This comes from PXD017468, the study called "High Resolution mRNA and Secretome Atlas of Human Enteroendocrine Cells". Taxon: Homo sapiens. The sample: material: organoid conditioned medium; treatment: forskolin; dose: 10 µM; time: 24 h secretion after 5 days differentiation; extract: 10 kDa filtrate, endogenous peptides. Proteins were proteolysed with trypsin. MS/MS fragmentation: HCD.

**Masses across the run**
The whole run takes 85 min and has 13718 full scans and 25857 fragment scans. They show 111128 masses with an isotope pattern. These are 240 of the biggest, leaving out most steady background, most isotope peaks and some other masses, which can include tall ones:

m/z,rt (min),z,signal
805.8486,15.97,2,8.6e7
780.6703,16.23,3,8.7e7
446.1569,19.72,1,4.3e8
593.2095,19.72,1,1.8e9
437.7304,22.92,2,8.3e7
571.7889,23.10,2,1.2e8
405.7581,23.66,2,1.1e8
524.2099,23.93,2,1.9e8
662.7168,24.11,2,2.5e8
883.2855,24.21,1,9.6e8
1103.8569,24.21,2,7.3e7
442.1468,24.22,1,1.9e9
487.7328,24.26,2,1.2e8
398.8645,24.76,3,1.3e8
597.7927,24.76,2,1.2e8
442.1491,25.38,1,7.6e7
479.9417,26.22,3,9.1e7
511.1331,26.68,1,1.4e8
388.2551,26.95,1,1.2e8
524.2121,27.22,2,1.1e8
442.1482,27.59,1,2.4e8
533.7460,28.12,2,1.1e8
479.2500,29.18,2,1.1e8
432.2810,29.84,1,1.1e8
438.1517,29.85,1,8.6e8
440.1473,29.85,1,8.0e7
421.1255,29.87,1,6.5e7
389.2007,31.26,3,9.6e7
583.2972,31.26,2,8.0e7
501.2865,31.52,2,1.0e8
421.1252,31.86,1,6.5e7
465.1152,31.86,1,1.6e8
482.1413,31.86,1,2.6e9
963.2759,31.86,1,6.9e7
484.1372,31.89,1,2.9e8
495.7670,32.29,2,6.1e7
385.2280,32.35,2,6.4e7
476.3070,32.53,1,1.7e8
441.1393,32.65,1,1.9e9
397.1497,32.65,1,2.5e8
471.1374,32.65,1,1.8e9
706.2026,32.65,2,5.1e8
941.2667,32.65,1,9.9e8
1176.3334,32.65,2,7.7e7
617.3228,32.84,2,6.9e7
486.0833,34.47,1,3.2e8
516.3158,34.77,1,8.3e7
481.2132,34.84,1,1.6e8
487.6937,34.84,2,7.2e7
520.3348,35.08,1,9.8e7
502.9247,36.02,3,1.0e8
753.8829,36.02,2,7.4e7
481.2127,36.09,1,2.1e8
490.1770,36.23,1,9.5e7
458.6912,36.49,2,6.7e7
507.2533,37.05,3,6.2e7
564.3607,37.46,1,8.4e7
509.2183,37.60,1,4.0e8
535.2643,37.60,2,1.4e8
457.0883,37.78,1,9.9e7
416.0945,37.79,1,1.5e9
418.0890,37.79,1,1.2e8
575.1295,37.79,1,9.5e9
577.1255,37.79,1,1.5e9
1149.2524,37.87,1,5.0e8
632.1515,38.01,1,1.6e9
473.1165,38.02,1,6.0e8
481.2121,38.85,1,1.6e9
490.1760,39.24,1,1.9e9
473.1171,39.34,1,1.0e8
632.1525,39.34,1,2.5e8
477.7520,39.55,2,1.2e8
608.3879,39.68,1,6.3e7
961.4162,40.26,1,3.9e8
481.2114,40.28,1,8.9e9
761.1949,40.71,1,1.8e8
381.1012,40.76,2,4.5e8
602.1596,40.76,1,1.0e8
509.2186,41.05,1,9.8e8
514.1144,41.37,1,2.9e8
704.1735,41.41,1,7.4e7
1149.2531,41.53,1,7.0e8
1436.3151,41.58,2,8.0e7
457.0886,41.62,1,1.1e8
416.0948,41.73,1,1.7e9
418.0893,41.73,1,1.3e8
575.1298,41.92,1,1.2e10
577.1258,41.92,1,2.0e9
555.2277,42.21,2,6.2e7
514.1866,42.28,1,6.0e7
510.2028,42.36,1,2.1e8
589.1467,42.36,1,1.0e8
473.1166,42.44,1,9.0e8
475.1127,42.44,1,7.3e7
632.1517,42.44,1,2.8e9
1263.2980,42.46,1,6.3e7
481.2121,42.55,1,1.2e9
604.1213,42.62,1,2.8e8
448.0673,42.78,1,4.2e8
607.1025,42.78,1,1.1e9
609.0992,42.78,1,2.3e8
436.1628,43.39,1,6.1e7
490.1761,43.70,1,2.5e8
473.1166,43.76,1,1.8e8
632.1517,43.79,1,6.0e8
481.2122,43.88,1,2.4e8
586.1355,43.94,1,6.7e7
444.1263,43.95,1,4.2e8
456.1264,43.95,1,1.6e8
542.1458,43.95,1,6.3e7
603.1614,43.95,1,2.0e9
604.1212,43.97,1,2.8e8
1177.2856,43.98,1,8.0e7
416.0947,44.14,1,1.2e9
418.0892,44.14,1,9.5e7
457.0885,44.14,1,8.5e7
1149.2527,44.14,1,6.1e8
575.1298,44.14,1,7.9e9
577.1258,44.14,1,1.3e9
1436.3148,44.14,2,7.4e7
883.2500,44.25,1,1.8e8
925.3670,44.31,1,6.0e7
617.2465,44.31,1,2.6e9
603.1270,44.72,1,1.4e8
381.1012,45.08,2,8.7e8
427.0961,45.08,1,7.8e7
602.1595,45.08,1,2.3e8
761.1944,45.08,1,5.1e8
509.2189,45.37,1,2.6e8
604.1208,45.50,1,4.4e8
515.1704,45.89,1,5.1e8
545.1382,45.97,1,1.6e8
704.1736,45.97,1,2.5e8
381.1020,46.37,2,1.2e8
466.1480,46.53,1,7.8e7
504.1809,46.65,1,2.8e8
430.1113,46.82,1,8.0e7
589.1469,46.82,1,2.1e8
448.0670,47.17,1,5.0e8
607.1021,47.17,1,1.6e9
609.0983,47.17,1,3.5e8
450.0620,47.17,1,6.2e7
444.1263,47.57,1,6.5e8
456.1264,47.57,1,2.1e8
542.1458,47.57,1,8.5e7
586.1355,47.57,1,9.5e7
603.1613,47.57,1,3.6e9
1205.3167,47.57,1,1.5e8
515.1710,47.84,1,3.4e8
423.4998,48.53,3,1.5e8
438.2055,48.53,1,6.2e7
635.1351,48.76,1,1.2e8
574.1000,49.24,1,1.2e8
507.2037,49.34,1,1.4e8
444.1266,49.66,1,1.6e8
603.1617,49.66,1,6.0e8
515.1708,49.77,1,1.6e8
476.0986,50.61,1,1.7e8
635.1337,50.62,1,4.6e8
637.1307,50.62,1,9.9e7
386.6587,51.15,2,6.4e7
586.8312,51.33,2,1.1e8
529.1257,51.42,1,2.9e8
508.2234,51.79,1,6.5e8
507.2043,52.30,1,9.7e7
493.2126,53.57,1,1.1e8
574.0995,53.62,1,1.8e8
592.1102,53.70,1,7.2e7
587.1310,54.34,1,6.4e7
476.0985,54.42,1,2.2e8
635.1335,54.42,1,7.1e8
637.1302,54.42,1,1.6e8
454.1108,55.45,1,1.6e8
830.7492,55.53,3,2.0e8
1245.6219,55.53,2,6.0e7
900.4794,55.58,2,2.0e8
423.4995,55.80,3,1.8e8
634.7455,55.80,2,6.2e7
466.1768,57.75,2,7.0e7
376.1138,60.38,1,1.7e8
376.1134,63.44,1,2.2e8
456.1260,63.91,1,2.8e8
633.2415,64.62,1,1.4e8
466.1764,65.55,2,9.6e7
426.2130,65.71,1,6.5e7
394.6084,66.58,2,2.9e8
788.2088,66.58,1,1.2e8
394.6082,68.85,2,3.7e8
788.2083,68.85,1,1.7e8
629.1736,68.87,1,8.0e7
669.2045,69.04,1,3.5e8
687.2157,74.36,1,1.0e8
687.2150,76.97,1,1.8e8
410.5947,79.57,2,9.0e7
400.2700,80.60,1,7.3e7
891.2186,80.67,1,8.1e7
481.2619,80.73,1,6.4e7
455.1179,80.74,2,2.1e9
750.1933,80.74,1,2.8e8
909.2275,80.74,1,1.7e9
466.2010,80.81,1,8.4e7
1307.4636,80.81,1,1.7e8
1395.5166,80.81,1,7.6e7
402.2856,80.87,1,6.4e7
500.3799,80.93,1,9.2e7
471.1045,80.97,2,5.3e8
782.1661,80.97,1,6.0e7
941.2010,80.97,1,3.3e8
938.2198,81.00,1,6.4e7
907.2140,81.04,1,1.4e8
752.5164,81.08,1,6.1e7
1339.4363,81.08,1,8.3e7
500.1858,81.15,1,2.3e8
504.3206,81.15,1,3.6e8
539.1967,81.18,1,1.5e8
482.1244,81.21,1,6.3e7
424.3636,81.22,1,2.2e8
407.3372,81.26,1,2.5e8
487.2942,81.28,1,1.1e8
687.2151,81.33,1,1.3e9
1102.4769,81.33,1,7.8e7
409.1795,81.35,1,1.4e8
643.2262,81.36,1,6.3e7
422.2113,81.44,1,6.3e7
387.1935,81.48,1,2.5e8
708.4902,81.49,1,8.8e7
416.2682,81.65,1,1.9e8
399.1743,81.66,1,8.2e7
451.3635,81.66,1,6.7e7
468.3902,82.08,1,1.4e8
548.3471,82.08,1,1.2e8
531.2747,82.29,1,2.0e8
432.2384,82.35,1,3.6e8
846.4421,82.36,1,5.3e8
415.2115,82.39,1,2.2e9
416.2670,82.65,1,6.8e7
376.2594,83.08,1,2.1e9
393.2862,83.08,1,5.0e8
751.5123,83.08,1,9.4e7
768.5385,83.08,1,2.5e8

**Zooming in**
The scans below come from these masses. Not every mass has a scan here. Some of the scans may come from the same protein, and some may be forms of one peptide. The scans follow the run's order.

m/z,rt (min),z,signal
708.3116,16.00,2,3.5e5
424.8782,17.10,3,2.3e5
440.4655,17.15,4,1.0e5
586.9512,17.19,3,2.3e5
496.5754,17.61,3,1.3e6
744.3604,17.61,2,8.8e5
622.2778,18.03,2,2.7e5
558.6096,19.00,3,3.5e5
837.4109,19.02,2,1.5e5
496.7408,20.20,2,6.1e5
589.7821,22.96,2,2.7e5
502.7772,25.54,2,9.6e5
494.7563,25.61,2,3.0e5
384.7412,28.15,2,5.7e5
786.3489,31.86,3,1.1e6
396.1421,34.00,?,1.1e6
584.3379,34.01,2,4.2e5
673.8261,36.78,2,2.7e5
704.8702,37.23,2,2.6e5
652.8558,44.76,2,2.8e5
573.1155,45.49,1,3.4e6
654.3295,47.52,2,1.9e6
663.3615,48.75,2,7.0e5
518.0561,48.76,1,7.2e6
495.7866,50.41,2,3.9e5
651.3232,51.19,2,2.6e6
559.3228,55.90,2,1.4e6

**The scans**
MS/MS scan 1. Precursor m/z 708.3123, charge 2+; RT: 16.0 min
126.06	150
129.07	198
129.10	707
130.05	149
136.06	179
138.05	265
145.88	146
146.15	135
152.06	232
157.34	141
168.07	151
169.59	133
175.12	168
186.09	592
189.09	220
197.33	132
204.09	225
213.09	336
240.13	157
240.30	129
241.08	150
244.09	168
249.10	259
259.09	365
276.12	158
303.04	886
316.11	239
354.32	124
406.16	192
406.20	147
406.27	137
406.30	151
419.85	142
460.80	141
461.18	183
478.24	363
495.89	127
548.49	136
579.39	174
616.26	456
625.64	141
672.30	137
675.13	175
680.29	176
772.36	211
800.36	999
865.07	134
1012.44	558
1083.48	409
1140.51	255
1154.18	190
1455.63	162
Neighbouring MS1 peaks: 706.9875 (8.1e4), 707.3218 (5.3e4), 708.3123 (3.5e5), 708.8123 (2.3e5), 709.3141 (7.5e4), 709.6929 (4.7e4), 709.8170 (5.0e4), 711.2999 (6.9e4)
Annotation:
mz,ion
276.12,y2
616.26,y6
244.09,b2
672.30,b6
800.36,b8
1012.44,b10
1083.48,b11
1140.51,b12
130.05,y1-H2O
259.09,y2-NH3
316.11,y3-NH3
186.09,internal-GGA
First choice: DQSRQGGAPDAGQE (high, 90%)

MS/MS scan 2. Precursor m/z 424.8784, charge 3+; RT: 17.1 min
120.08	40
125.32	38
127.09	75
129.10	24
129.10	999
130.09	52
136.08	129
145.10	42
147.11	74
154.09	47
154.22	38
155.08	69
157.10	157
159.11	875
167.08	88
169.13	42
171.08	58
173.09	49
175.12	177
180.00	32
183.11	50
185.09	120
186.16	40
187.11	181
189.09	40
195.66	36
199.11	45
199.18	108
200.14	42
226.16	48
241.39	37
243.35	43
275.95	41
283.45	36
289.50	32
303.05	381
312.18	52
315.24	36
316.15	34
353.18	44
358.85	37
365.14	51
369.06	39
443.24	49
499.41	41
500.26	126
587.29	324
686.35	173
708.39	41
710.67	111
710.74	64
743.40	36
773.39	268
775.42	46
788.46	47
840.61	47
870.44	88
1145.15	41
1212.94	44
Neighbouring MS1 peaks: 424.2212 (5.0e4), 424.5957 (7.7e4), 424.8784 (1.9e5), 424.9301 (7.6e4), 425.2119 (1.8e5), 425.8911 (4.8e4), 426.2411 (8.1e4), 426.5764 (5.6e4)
Annotation:
mz,ion
175.12,y1
312.18,y2
500.26,y4
587.29,y5
686.35,y6
773.39,y7
870.44,y8
187.11,b2
316.15,b3
159.11,a2
First choice: SVESPSVSSTHR (very high, 99%)

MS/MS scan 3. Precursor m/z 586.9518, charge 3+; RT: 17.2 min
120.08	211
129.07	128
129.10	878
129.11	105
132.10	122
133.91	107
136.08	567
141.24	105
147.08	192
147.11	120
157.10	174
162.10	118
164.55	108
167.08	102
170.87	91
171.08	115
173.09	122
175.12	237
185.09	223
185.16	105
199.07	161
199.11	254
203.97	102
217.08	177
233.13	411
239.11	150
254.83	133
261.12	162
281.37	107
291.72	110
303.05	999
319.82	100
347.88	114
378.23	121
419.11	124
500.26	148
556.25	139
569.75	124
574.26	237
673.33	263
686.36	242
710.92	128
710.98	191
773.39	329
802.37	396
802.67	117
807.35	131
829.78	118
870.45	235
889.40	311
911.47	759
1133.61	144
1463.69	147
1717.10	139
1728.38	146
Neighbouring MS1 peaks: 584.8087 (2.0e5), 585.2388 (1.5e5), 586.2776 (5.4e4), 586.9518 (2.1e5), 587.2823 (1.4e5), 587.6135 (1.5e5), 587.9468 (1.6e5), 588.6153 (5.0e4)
Against scan 2, the neutral mass is about 486.22 Da heavier. The peaks in common include scan 2's y1, y4, y6, y7 and y8. Shifted by that mass: scan 2's b2 to 673.33 (b7 here), b3 to 802.37 (b8 here).
Annotation:
mz,ion
175.12,y1
500.26,y4
686.36,y6
773.39,y7
870.45,y8
574.26,b6
673.33,b7
802.37,b8
889.40,b9
556.25,b6-H2O
First choice: DRSAGSVESPSVSSTHR (very high, 99%)

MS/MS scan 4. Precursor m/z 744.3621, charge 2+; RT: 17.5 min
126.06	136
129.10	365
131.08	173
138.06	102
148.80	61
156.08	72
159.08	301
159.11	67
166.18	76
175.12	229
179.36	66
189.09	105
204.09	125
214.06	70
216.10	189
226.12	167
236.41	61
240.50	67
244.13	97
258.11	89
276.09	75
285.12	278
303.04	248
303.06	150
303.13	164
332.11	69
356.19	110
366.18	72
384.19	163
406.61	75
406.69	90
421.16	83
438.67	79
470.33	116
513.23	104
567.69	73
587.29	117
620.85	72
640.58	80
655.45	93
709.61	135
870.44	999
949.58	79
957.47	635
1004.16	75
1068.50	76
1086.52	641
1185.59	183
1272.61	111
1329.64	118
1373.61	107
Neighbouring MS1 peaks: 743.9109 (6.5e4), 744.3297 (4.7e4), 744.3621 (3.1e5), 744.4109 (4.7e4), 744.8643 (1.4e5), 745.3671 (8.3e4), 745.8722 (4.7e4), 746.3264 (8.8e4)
Relative to scan 2, this peptide measures about 215.10 Da heavier. The peaks in common include that scan's y1, y5 and y8.
Annotation:
mz,ion
175.12,y1
587.29,y5
870.44,y8
957.47,y9
1086.52,y10
1185.59,y11
1329.64,y13
159.08,b2
216.10,b3
303.13,b4
1068.50,y10-H2O
285.12,b4-H2O
384.19,b5-H2O
513.23,b6-H2O
131.08,a2
189.09,internal-ST
226.12,internal-GSV-H2O
244.13,internal-GSV
First choice: SAGSVESPSVSSTHR (very high, 99%)

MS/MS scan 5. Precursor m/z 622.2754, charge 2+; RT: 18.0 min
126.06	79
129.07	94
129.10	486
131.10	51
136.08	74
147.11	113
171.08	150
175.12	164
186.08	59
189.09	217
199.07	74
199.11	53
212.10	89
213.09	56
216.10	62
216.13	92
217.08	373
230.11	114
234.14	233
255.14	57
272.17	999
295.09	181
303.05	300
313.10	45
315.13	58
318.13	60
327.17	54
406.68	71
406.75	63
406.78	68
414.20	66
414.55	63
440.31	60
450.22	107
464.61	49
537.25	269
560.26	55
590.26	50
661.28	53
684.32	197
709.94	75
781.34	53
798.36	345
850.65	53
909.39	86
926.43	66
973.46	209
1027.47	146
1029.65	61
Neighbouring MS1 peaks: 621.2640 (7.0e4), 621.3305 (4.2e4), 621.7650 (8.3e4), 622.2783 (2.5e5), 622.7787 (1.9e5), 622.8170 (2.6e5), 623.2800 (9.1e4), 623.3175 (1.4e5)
Annotation:
mz,ion
147.11,y1
234.14,y2
450.22,y4
537.25,y5
684.32,y6
798.36,y7
926.43,y8
1027.47,y9
217.08,b2
318.13,b3
129.10,y1-H2O
216.13,y2-H2O
781.34,y7-NH3
909.39,y8-NH3
199.07,b2-H2O
189.09,a2
First choice: TDTQNFSSESK (very high, 99%)

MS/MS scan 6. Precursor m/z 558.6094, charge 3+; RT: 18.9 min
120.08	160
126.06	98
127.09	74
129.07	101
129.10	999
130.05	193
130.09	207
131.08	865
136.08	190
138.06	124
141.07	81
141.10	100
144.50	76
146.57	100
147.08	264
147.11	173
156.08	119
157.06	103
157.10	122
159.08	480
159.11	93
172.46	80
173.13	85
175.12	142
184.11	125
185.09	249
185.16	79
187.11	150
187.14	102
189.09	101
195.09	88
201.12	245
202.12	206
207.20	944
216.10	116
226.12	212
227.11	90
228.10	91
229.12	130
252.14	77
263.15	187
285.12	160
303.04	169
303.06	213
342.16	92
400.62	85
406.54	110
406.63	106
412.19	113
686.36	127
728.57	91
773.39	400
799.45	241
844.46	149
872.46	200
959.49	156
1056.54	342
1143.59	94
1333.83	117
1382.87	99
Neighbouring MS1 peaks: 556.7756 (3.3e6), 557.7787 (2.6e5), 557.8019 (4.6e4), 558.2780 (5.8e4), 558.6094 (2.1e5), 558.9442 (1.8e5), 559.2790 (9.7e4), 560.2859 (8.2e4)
Against scan 4, this peptide measures about 186.10 Da heavier. The peaks in common include scan 4's b2 and b3. Moved by the same mass: scan 4's y5 to 773.39 (y7 here), y8 to 1056.54 (y10 here), y9 to 1143.59 (y11 here).
Annotation:
mz,ion
686.36,y6
773.39,y7
872.46,y8
959.49,y9
1056.54,y10
1143.59,y11
159.08,b2
216.10,b3
187.11,y2-H2O
141.07,b2-H2O
285.12,b4-H2O
131.08,a2
First choice: SAGSVESPSVSSTHRVS (very high, 99%)

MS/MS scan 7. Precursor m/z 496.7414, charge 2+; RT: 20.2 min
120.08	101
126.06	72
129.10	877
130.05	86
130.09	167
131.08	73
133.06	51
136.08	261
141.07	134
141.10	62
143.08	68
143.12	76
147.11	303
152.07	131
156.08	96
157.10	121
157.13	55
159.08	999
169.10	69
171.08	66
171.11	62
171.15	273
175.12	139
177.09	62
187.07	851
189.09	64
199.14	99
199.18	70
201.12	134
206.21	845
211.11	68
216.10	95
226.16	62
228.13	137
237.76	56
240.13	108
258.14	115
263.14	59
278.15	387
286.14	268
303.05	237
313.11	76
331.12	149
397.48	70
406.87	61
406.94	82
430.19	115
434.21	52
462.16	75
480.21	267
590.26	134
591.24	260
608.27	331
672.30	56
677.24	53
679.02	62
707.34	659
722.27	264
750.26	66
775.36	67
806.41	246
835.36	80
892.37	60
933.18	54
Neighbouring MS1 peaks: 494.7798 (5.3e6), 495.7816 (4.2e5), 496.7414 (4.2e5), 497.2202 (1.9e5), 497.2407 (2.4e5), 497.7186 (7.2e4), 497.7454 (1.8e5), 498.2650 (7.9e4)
Annotation:
mz,ion
147.11,y1
278.15,y2
480.21,y4
608.27,y5
707.34,y6
806.41,y7
187.07,b2
286.14,b3
129.10,y1-H2O
130.09,y1-NH3
590.26,y5-H2O
591.24,y5-NH3
159.08,a2
258.14,a3
143.12,internal-AV-CO
171.11,internal-AV
171.15,internal-VV-CO
199.14,internal-VV
216.10,internal-QS
228.13,internal-VQ
313.11,internal-QSD-H2O
331.12,internal-QSD
430.19,internal-VQSD
462.16,internal-QSDM
First choice: DAVVQSDMK (very high, 99%)

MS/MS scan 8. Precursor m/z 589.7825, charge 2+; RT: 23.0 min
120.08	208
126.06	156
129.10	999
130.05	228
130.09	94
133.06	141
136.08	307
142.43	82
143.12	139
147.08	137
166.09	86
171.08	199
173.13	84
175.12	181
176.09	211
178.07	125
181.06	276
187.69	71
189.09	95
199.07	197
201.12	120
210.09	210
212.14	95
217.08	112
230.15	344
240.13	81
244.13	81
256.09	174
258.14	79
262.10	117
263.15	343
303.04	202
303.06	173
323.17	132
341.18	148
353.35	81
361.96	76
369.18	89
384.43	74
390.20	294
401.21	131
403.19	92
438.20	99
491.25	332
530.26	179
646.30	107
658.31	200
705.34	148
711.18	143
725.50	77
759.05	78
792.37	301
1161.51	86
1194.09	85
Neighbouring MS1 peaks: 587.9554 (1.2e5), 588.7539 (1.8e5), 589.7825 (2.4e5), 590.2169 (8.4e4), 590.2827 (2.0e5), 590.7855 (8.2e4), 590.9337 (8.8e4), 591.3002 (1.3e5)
Annotation:
mz,ion
147.08,y1
262.10,y2
390.20,y3
491.25,y4
705.34,y6
792.37,y7
217.08,b2
130.05,y1-NH3
199.07,b2-H2O
256.09,b3-H2O
369.18,b4-H2O
189.09,a2
240.13,internal-SGL-H2O
258.14,internal-SGL
403.19,internal-SDVT
First choice: ESGLSDVTKDQ (very high, 99%)

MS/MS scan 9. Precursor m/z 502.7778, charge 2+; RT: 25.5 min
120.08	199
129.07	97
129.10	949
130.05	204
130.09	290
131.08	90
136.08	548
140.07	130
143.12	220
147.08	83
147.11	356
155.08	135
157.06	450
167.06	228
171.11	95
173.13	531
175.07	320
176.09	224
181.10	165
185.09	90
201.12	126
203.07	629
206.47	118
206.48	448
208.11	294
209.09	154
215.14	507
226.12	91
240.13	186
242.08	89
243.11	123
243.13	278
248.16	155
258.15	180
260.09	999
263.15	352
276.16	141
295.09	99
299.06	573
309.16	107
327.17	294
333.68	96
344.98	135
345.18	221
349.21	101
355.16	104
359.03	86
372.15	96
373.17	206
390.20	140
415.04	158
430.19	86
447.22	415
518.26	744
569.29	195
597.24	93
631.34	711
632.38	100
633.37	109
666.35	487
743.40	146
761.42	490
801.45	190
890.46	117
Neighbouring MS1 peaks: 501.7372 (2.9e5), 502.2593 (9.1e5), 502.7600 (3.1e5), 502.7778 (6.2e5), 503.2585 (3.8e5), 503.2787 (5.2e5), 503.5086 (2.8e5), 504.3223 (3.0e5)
Annotation:
mz,ion
147.11,y1
248.16,y2
349.21,y3
569.29,y5
666.35,y6
333.68,y6^2
226.12,b2
129.10,y1-H2O
130.09,y1-NH3
761.42,y7-H2O
208.11,b2-H2O
209.09,b2-NH3
136.08,imm(Y)
First choice: QPLPGYTTK (very high, 99%)

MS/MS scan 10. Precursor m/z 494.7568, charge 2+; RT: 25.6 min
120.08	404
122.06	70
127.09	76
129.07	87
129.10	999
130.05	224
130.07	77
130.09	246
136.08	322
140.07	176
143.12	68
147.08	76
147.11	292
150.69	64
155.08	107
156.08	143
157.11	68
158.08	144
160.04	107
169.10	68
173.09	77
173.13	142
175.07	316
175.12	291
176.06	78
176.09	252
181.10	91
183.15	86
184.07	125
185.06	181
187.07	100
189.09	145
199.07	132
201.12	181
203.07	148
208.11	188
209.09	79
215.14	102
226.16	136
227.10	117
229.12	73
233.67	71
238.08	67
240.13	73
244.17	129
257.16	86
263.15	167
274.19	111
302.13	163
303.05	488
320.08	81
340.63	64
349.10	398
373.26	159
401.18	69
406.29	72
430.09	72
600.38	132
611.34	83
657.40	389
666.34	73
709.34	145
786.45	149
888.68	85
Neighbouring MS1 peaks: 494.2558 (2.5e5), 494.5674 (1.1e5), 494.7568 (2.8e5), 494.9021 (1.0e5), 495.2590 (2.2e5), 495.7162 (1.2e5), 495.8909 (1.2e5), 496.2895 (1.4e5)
Annotation:
mz,ion
175.12,y1
274.19,y2
373.26,y3
600.38,y5
657.40,y6
786.45,y7
203.07,b2
157.11,y1-H2O
257.16,y2-NH3
185.06,b2-H2O
175.07,a2
First choice: DSEGNLVVR (very high, 99%)

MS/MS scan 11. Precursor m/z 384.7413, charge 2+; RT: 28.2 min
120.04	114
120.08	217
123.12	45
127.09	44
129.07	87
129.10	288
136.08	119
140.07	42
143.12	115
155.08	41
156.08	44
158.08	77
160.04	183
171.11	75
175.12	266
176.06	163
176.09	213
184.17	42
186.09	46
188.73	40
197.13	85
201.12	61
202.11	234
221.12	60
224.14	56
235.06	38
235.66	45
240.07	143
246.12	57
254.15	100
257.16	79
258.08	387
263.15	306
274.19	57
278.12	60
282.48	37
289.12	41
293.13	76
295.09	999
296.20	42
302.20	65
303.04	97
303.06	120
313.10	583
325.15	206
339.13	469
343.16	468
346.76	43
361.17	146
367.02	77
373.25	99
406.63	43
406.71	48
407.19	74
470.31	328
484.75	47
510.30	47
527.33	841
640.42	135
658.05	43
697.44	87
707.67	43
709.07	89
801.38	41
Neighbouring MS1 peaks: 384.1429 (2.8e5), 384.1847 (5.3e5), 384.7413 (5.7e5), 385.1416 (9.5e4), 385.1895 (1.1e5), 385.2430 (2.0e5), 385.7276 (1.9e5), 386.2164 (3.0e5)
Annotation:
mz,ion
175.12,y1
274.19,y2
373.25,y3
470.31,y4
235.66,y4^2
527.33,y5
640.42,y6
697.44,y7
129.07,b2
257.16,y2-NH3
510.30,y5-NH3
224.14,b3-H2O
254.15,internal-GPV
296.20,internal-PVV
First choice: AGLGPVVR (very high, 99%)

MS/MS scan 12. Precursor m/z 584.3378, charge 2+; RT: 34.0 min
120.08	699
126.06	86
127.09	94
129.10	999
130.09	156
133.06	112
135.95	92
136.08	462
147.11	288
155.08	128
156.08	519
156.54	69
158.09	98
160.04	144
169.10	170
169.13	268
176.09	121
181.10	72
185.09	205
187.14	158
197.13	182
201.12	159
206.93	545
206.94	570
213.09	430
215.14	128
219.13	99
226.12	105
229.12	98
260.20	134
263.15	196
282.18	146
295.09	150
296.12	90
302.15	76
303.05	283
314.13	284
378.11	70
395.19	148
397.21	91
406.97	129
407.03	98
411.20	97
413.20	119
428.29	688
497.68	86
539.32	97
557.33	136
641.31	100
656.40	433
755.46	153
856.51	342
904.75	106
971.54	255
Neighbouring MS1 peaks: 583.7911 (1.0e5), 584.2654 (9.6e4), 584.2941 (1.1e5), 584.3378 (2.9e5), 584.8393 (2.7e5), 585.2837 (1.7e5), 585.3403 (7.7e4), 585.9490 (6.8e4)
Annotation:
mz,ion
147.11,y1
260.20,y2
428.29,y4
557.33,y5
656.40,y6
755.46,y7
856.51,y8
971.54,y9
197.13,b2
413.20,b4
129.10,y1-H2O
130.09,y1-NH3
539.32,y5-H2O
395.19,b4-H2O
169.13,a2
282.18,internal-PAL
296.12,internal-PDT-H2O
314.13,internal-PDT
397.21,internal-VEPA
641.31,internal-PDTVVE
First choice: VPDTVVEPALK (very high, 99%)

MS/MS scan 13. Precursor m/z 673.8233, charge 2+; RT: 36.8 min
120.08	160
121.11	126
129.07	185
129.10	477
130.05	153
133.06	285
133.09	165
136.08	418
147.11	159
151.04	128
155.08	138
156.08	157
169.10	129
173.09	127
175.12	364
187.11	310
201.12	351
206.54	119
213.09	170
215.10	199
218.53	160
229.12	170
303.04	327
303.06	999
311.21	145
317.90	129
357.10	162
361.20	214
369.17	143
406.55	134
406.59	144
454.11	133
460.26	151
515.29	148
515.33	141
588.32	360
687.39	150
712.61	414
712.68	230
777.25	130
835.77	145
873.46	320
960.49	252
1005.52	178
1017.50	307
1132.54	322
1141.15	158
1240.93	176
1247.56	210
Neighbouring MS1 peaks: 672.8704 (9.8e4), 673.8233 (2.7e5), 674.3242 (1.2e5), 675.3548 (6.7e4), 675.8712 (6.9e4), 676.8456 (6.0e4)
Annotation:
mz,ion
175.12,y1
361.20,y2
460.26,y3
588.32,y4
687.39,y5
873.46,y7
960.49,y8
1017.50,y9
1132.54,y10
1247.56,y11
215.10,b2
187.11,a2
First choice: VDDGSGEVQVWR (very high, 99%)

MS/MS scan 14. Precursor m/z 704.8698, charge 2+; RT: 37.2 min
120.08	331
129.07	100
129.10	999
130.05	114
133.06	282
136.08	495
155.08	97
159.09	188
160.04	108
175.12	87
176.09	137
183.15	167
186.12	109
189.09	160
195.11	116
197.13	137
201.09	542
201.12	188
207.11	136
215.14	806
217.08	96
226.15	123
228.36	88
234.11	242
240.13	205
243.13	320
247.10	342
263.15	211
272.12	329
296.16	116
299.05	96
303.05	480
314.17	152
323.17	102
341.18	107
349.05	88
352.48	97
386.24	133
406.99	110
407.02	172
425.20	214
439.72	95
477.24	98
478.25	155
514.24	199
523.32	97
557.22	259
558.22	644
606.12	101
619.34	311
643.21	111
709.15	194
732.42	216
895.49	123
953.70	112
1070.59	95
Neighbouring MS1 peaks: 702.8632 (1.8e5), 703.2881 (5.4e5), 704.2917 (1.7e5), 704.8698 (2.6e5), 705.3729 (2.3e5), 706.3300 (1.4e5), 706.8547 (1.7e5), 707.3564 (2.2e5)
Annotation:
mz,ion
133.06,y1
234.11,y2
619.34,y6
732.42,y7
895.49,y8
243.13,b2
314.17,b3
514.24,b5
217.08,y2-NH3
296.16,b3-H2O
425.20,b4-H2O
215.14,a2
272.12,internal-AEA
386.24,internal-GKTV
136.08,imm(Y)
First choice: EIAEAYLGKTVTN (very high, 99%)

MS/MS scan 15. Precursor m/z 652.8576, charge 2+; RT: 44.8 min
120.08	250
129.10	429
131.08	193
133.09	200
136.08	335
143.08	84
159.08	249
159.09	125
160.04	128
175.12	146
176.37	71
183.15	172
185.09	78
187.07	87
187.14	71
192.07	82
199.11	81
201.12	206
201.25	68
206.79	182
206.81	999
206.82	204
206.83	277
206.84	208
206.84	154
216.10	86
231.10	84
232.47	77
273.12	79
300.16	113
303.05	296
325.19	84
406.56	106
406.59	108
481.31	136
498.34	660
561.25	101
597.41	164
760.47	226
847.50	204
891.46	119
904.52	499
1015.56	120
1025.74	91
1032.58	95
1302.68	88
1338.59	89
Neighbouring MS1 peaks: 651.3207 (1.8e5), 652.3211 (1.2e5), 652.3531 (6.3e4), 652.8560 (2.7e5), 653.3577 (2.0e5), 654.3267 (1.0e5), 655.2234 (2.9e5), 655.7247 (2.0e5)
Annotation:
mz,ion
175.12,y1
498.34,y4
597.41,y5
760.47,y6
847.50,y7
904.52,y8
1032.58,y9
159.08,b2
216.10,b3
273.12,b4
481.31,y4-NH3
1015.56,y9-NH3
131.08,a2
136.08,imm(Y)
First choice: SAGGQGSYVPLLR (high, 90%)

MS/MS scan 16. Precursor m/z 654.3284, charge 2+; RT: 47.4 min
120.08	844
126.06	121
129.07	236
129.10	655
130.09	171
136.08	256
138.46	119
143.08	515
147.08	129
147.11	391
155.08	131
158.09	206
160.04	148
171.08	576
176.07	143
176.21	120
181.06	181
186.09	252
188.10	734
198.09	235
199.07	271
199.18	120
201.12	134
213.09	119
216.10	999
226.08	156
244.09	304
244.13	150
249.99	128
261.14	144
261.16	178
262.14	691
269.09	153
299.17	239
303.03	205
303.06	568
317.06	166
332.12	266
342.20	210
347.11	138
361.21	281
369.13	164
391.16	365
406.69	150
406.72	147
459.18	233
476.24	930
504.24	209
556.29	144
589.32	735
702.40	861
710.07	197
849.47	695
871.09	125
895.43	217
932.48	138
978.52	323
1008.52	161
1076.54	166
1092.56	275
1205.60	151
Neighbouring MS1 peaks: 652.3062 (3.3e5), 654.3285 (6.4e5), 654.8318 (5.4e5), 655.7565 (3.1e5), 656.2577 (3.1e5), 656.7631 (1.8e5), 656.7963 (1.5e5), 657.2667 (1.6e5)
Annotation:
mz,ion
147.11,y1
262.14,y2
361.21,y3
476.24,y4
589.32,y5
702.40,y6
849.47,y7
978.52,y8
1092.56,y9
216.10,b2
459.18,b4
129.10,y1-H2O
130.09,y1-NH3
244.13,y2-H2O
198.09,b2-H2O
199.07,b2-NH3
188.10,a2
226.08,internal-NE-H2O
244.09,internal-NE
261.16,internal-FL
342.20,internal-LID
391.16,internal-NEF
504.24,internal-NEFL
120.08,imm(F)
First choice: NTNEFLIDVDK (very high, 99%)

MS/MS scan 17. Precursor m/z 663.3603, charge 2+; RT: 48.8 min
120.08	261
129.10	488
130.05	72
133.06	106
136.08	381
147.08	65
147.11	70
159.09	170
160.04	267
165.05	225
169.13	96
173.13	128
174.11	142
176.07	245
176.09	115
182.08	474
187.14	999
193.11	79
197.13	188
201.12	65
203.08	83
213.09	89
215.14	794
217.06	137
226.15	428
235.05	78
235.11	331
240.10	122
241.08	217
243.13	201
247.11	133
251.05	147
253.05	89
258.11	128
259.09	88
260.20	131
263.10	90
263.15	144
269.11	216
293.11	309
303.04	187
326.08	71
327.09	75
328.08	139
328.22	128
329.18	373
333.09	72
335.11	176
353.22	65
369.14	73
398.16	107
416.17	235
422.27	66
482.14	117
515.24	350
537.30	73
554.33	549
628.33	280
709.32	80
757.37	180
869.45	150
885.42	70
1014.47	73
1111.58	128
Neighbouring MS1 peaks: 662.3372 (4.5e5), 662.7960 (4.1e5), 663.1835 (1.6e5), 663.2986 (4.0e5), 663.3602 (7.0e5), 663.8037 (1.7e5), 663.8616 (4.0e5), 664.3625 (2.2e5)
Annotation:
mz,ion
133.06,y1
329.18,y3
554.33,y5
1111.58,y9
215.14,b2
328.22,b3
537.30,y5-NH3
197.13,b2-H2O
187.14,a2
422.27,internal-PKPV
159.09,imm(W)
First choice: TILEWEPKPVN (very high, 99%)

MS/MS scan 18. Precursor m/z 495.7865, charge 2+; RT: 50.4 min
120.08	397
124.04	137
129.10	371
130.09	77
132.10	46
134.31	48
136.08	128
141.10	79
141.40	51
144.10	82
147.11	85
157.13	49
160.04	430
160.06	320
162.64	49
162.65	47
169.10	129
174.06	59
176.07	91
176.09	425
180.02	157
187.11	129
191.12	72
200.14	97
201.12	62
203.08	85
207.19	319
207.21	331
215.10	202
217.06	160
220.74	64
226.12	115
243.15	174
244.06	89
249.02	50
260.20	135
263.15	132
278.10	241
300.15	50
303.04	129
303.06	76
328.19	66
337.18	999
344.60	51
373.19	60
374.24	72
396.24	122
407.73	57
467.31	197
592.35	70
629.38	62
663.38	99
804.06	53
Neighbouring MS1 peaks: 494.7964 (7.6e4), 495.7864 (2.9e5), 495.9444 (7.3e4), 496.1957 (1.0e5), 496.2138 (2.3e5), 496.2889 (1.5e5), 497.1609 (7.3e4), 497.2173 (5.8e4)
Annotation:
mz,ion
132.10,y1
260.20,y2
374.24,y3
592.35,y5
663.38,y6
215.10,b2
328.19,b3
187.11,a2
120.08,imm(F)
First choice: VDIAAFNKI (high, 85%)

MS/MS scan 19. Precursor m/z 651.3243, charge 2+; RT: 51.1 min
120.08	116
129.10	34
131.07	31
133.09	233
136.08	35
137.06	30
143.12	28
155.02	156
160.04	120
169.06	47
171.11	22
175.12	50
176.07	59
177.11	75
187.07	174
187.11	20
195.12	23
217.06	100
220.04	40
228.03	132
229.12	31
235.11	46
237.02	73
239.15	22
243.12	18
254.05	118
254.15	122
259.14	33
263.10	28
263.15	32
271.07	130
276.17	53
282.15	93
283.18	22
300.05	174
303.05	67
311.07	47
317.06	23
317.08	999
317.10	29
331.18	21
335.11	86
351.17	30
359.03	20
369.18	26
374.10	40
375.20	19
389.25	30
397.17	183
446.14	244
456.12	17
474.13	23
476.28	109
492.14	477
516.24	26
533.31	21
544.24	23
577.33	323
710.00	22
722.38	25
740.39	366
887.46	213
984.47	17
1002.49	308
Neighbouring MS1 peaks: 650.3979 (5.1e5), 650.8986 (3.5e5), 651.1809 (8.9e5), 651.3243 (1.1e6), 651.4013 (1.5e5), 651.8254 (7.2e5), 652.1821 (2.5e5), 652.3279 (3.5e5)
Annotation:
mz,ion
175.12,y1
276.17,y2
389.25,y3
476.28,y4
577.33,y5
740.39,y6
887.46,y7
1002.49,y8
187.07,b2
259.14,y2-NH3
722.38,y6-H2O
984.47,y8-H2O
169.06,b2-H2O
282.15,b3-H2O
397.17,b4-H2O
544.24,b5-H2O
120.08,imm(F)
136.08,imm(Y)
First choice: EGIDFYTSITR (very high, 99%)

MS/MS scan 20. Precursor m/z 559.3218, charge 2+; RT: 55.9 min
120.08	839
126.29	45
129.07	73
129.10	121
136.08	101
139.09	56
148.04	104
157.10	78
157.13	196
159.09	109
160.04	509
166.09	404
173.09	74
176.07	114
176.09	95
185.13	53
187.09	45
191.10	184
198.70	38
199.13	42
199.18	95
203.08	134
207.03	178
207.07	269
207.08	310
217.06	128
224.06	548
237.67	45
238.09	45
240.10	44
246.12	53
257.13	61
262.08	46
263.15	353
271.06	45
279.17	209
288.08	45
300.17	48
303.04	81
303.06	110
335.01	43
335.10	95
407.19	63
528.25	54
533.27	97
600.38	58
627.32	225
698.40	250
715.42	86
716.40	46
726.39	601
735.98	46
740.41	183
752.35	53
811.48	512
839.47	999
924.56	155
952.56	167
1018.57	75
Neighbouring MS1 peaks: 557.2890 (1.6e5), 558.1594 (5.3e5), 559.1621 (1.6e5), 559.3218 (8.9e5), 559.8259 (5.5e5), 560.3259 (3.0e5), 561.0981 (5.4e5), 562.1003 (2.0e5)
Annotation:
mz,ion
166.09,y1
279.17,y2
1018.57,y9
157.10,b2
627.32,b6
726.39,b7
839.47,b8
952.56,b9
139.09,b2-H2O
129.10,a2
698.40,a7
811.48,a8
924.56,a9
120.08,imm(F)
First choice: VGAERNVLIF (very high, 99%)

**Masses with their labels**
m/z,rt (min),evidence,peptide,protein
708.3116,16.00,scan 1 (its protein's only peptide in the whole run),DQSRQGGAPDAGQE,CCT3 (rests on one peptide)
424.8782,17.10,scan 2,SVESPSVSSTHR,IGFBP3
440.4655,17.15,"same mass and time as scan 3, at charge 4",DRSAGSVESPSVSSTHR,IGFBP3
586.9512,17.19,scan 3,DRSAGSVESPSVSSTHR,IGFBP3
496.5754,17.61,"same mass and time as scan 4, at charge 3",SAGSVESPSVSSTHR,IGFBP3
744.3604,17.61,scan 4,SAGSVESPSVSSTHR,IGFBP3
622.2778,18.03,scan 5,TDTQNFSSESK,IGFBP3
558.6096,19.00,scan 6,SAGSVESPSVSSTHRVS,IGFBP3
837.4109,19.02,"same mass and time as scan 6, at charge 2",SAGSVESPSVSSTHRVS,IGFBP3
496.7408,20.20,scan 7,DAVVQSDMK,HSPA8
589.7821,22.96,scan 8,ESGLSDVTKDQ,THEM6
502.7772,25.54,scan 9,QPLPGYTTK,IGFBP3
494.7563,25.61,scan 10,DSEGNLVVR,VIL1
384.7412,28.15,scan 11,AGLGPVVR,IGFBP3
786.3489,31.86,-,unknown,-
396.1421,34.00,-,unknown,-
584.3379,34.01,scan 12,VPDTVVEPALK,VIL1
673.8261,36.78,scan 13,VDDGSGEVQVWR,VIL1
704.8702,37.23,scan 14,EIAEAYLGKTVTN,HSPA8
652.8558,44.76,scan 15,SAGGQGSYVPLLR,LSR
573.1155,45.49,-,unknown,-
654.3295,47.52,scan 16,NTNEFLIDVDK,F3
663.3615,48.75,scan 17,TILEWEPKPVN,F3
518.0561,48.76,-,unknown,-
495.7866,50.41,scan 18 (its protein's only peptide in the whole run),VDIAAFNKI,EEF1D (rests on one peptide)
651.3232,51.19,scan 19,EGIDFYTSITR,HSPA8 (or a close relative)
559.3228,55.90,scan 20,VGAERNVLIF,HSPA8

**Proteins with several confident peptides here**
- Scans 2, 3, 4, 5, 6, 9 and 11: 7 peptides of Insulin-like growth factor-binding protein 3 (IGFBP3, P17936). These scans cover residues 32-39, 143-161, 195-205 and 270-278 of its 291 residues.
- Scans 7, 14, 19 and 20: 4 peptides of Heat shock cognate 71 kDa protein (HSPA8, P11142). These scans cover residues 80-88, 129-141, 189-198 and 289-299 of its 646 residues. 1 of the peptides could also come from a close relative.
- Scans 10, 12 and 13: 3 peptides of Villin-1 (VIL1, P09327). These scans cover residues 240-250, 260-268 and 393-404 of its 827 residues.
- Scans 16 and 17: 2 peptides of Tissue factor (F3, P13726). These scans cover residues 53-63 and 203-213 of its 295 residues.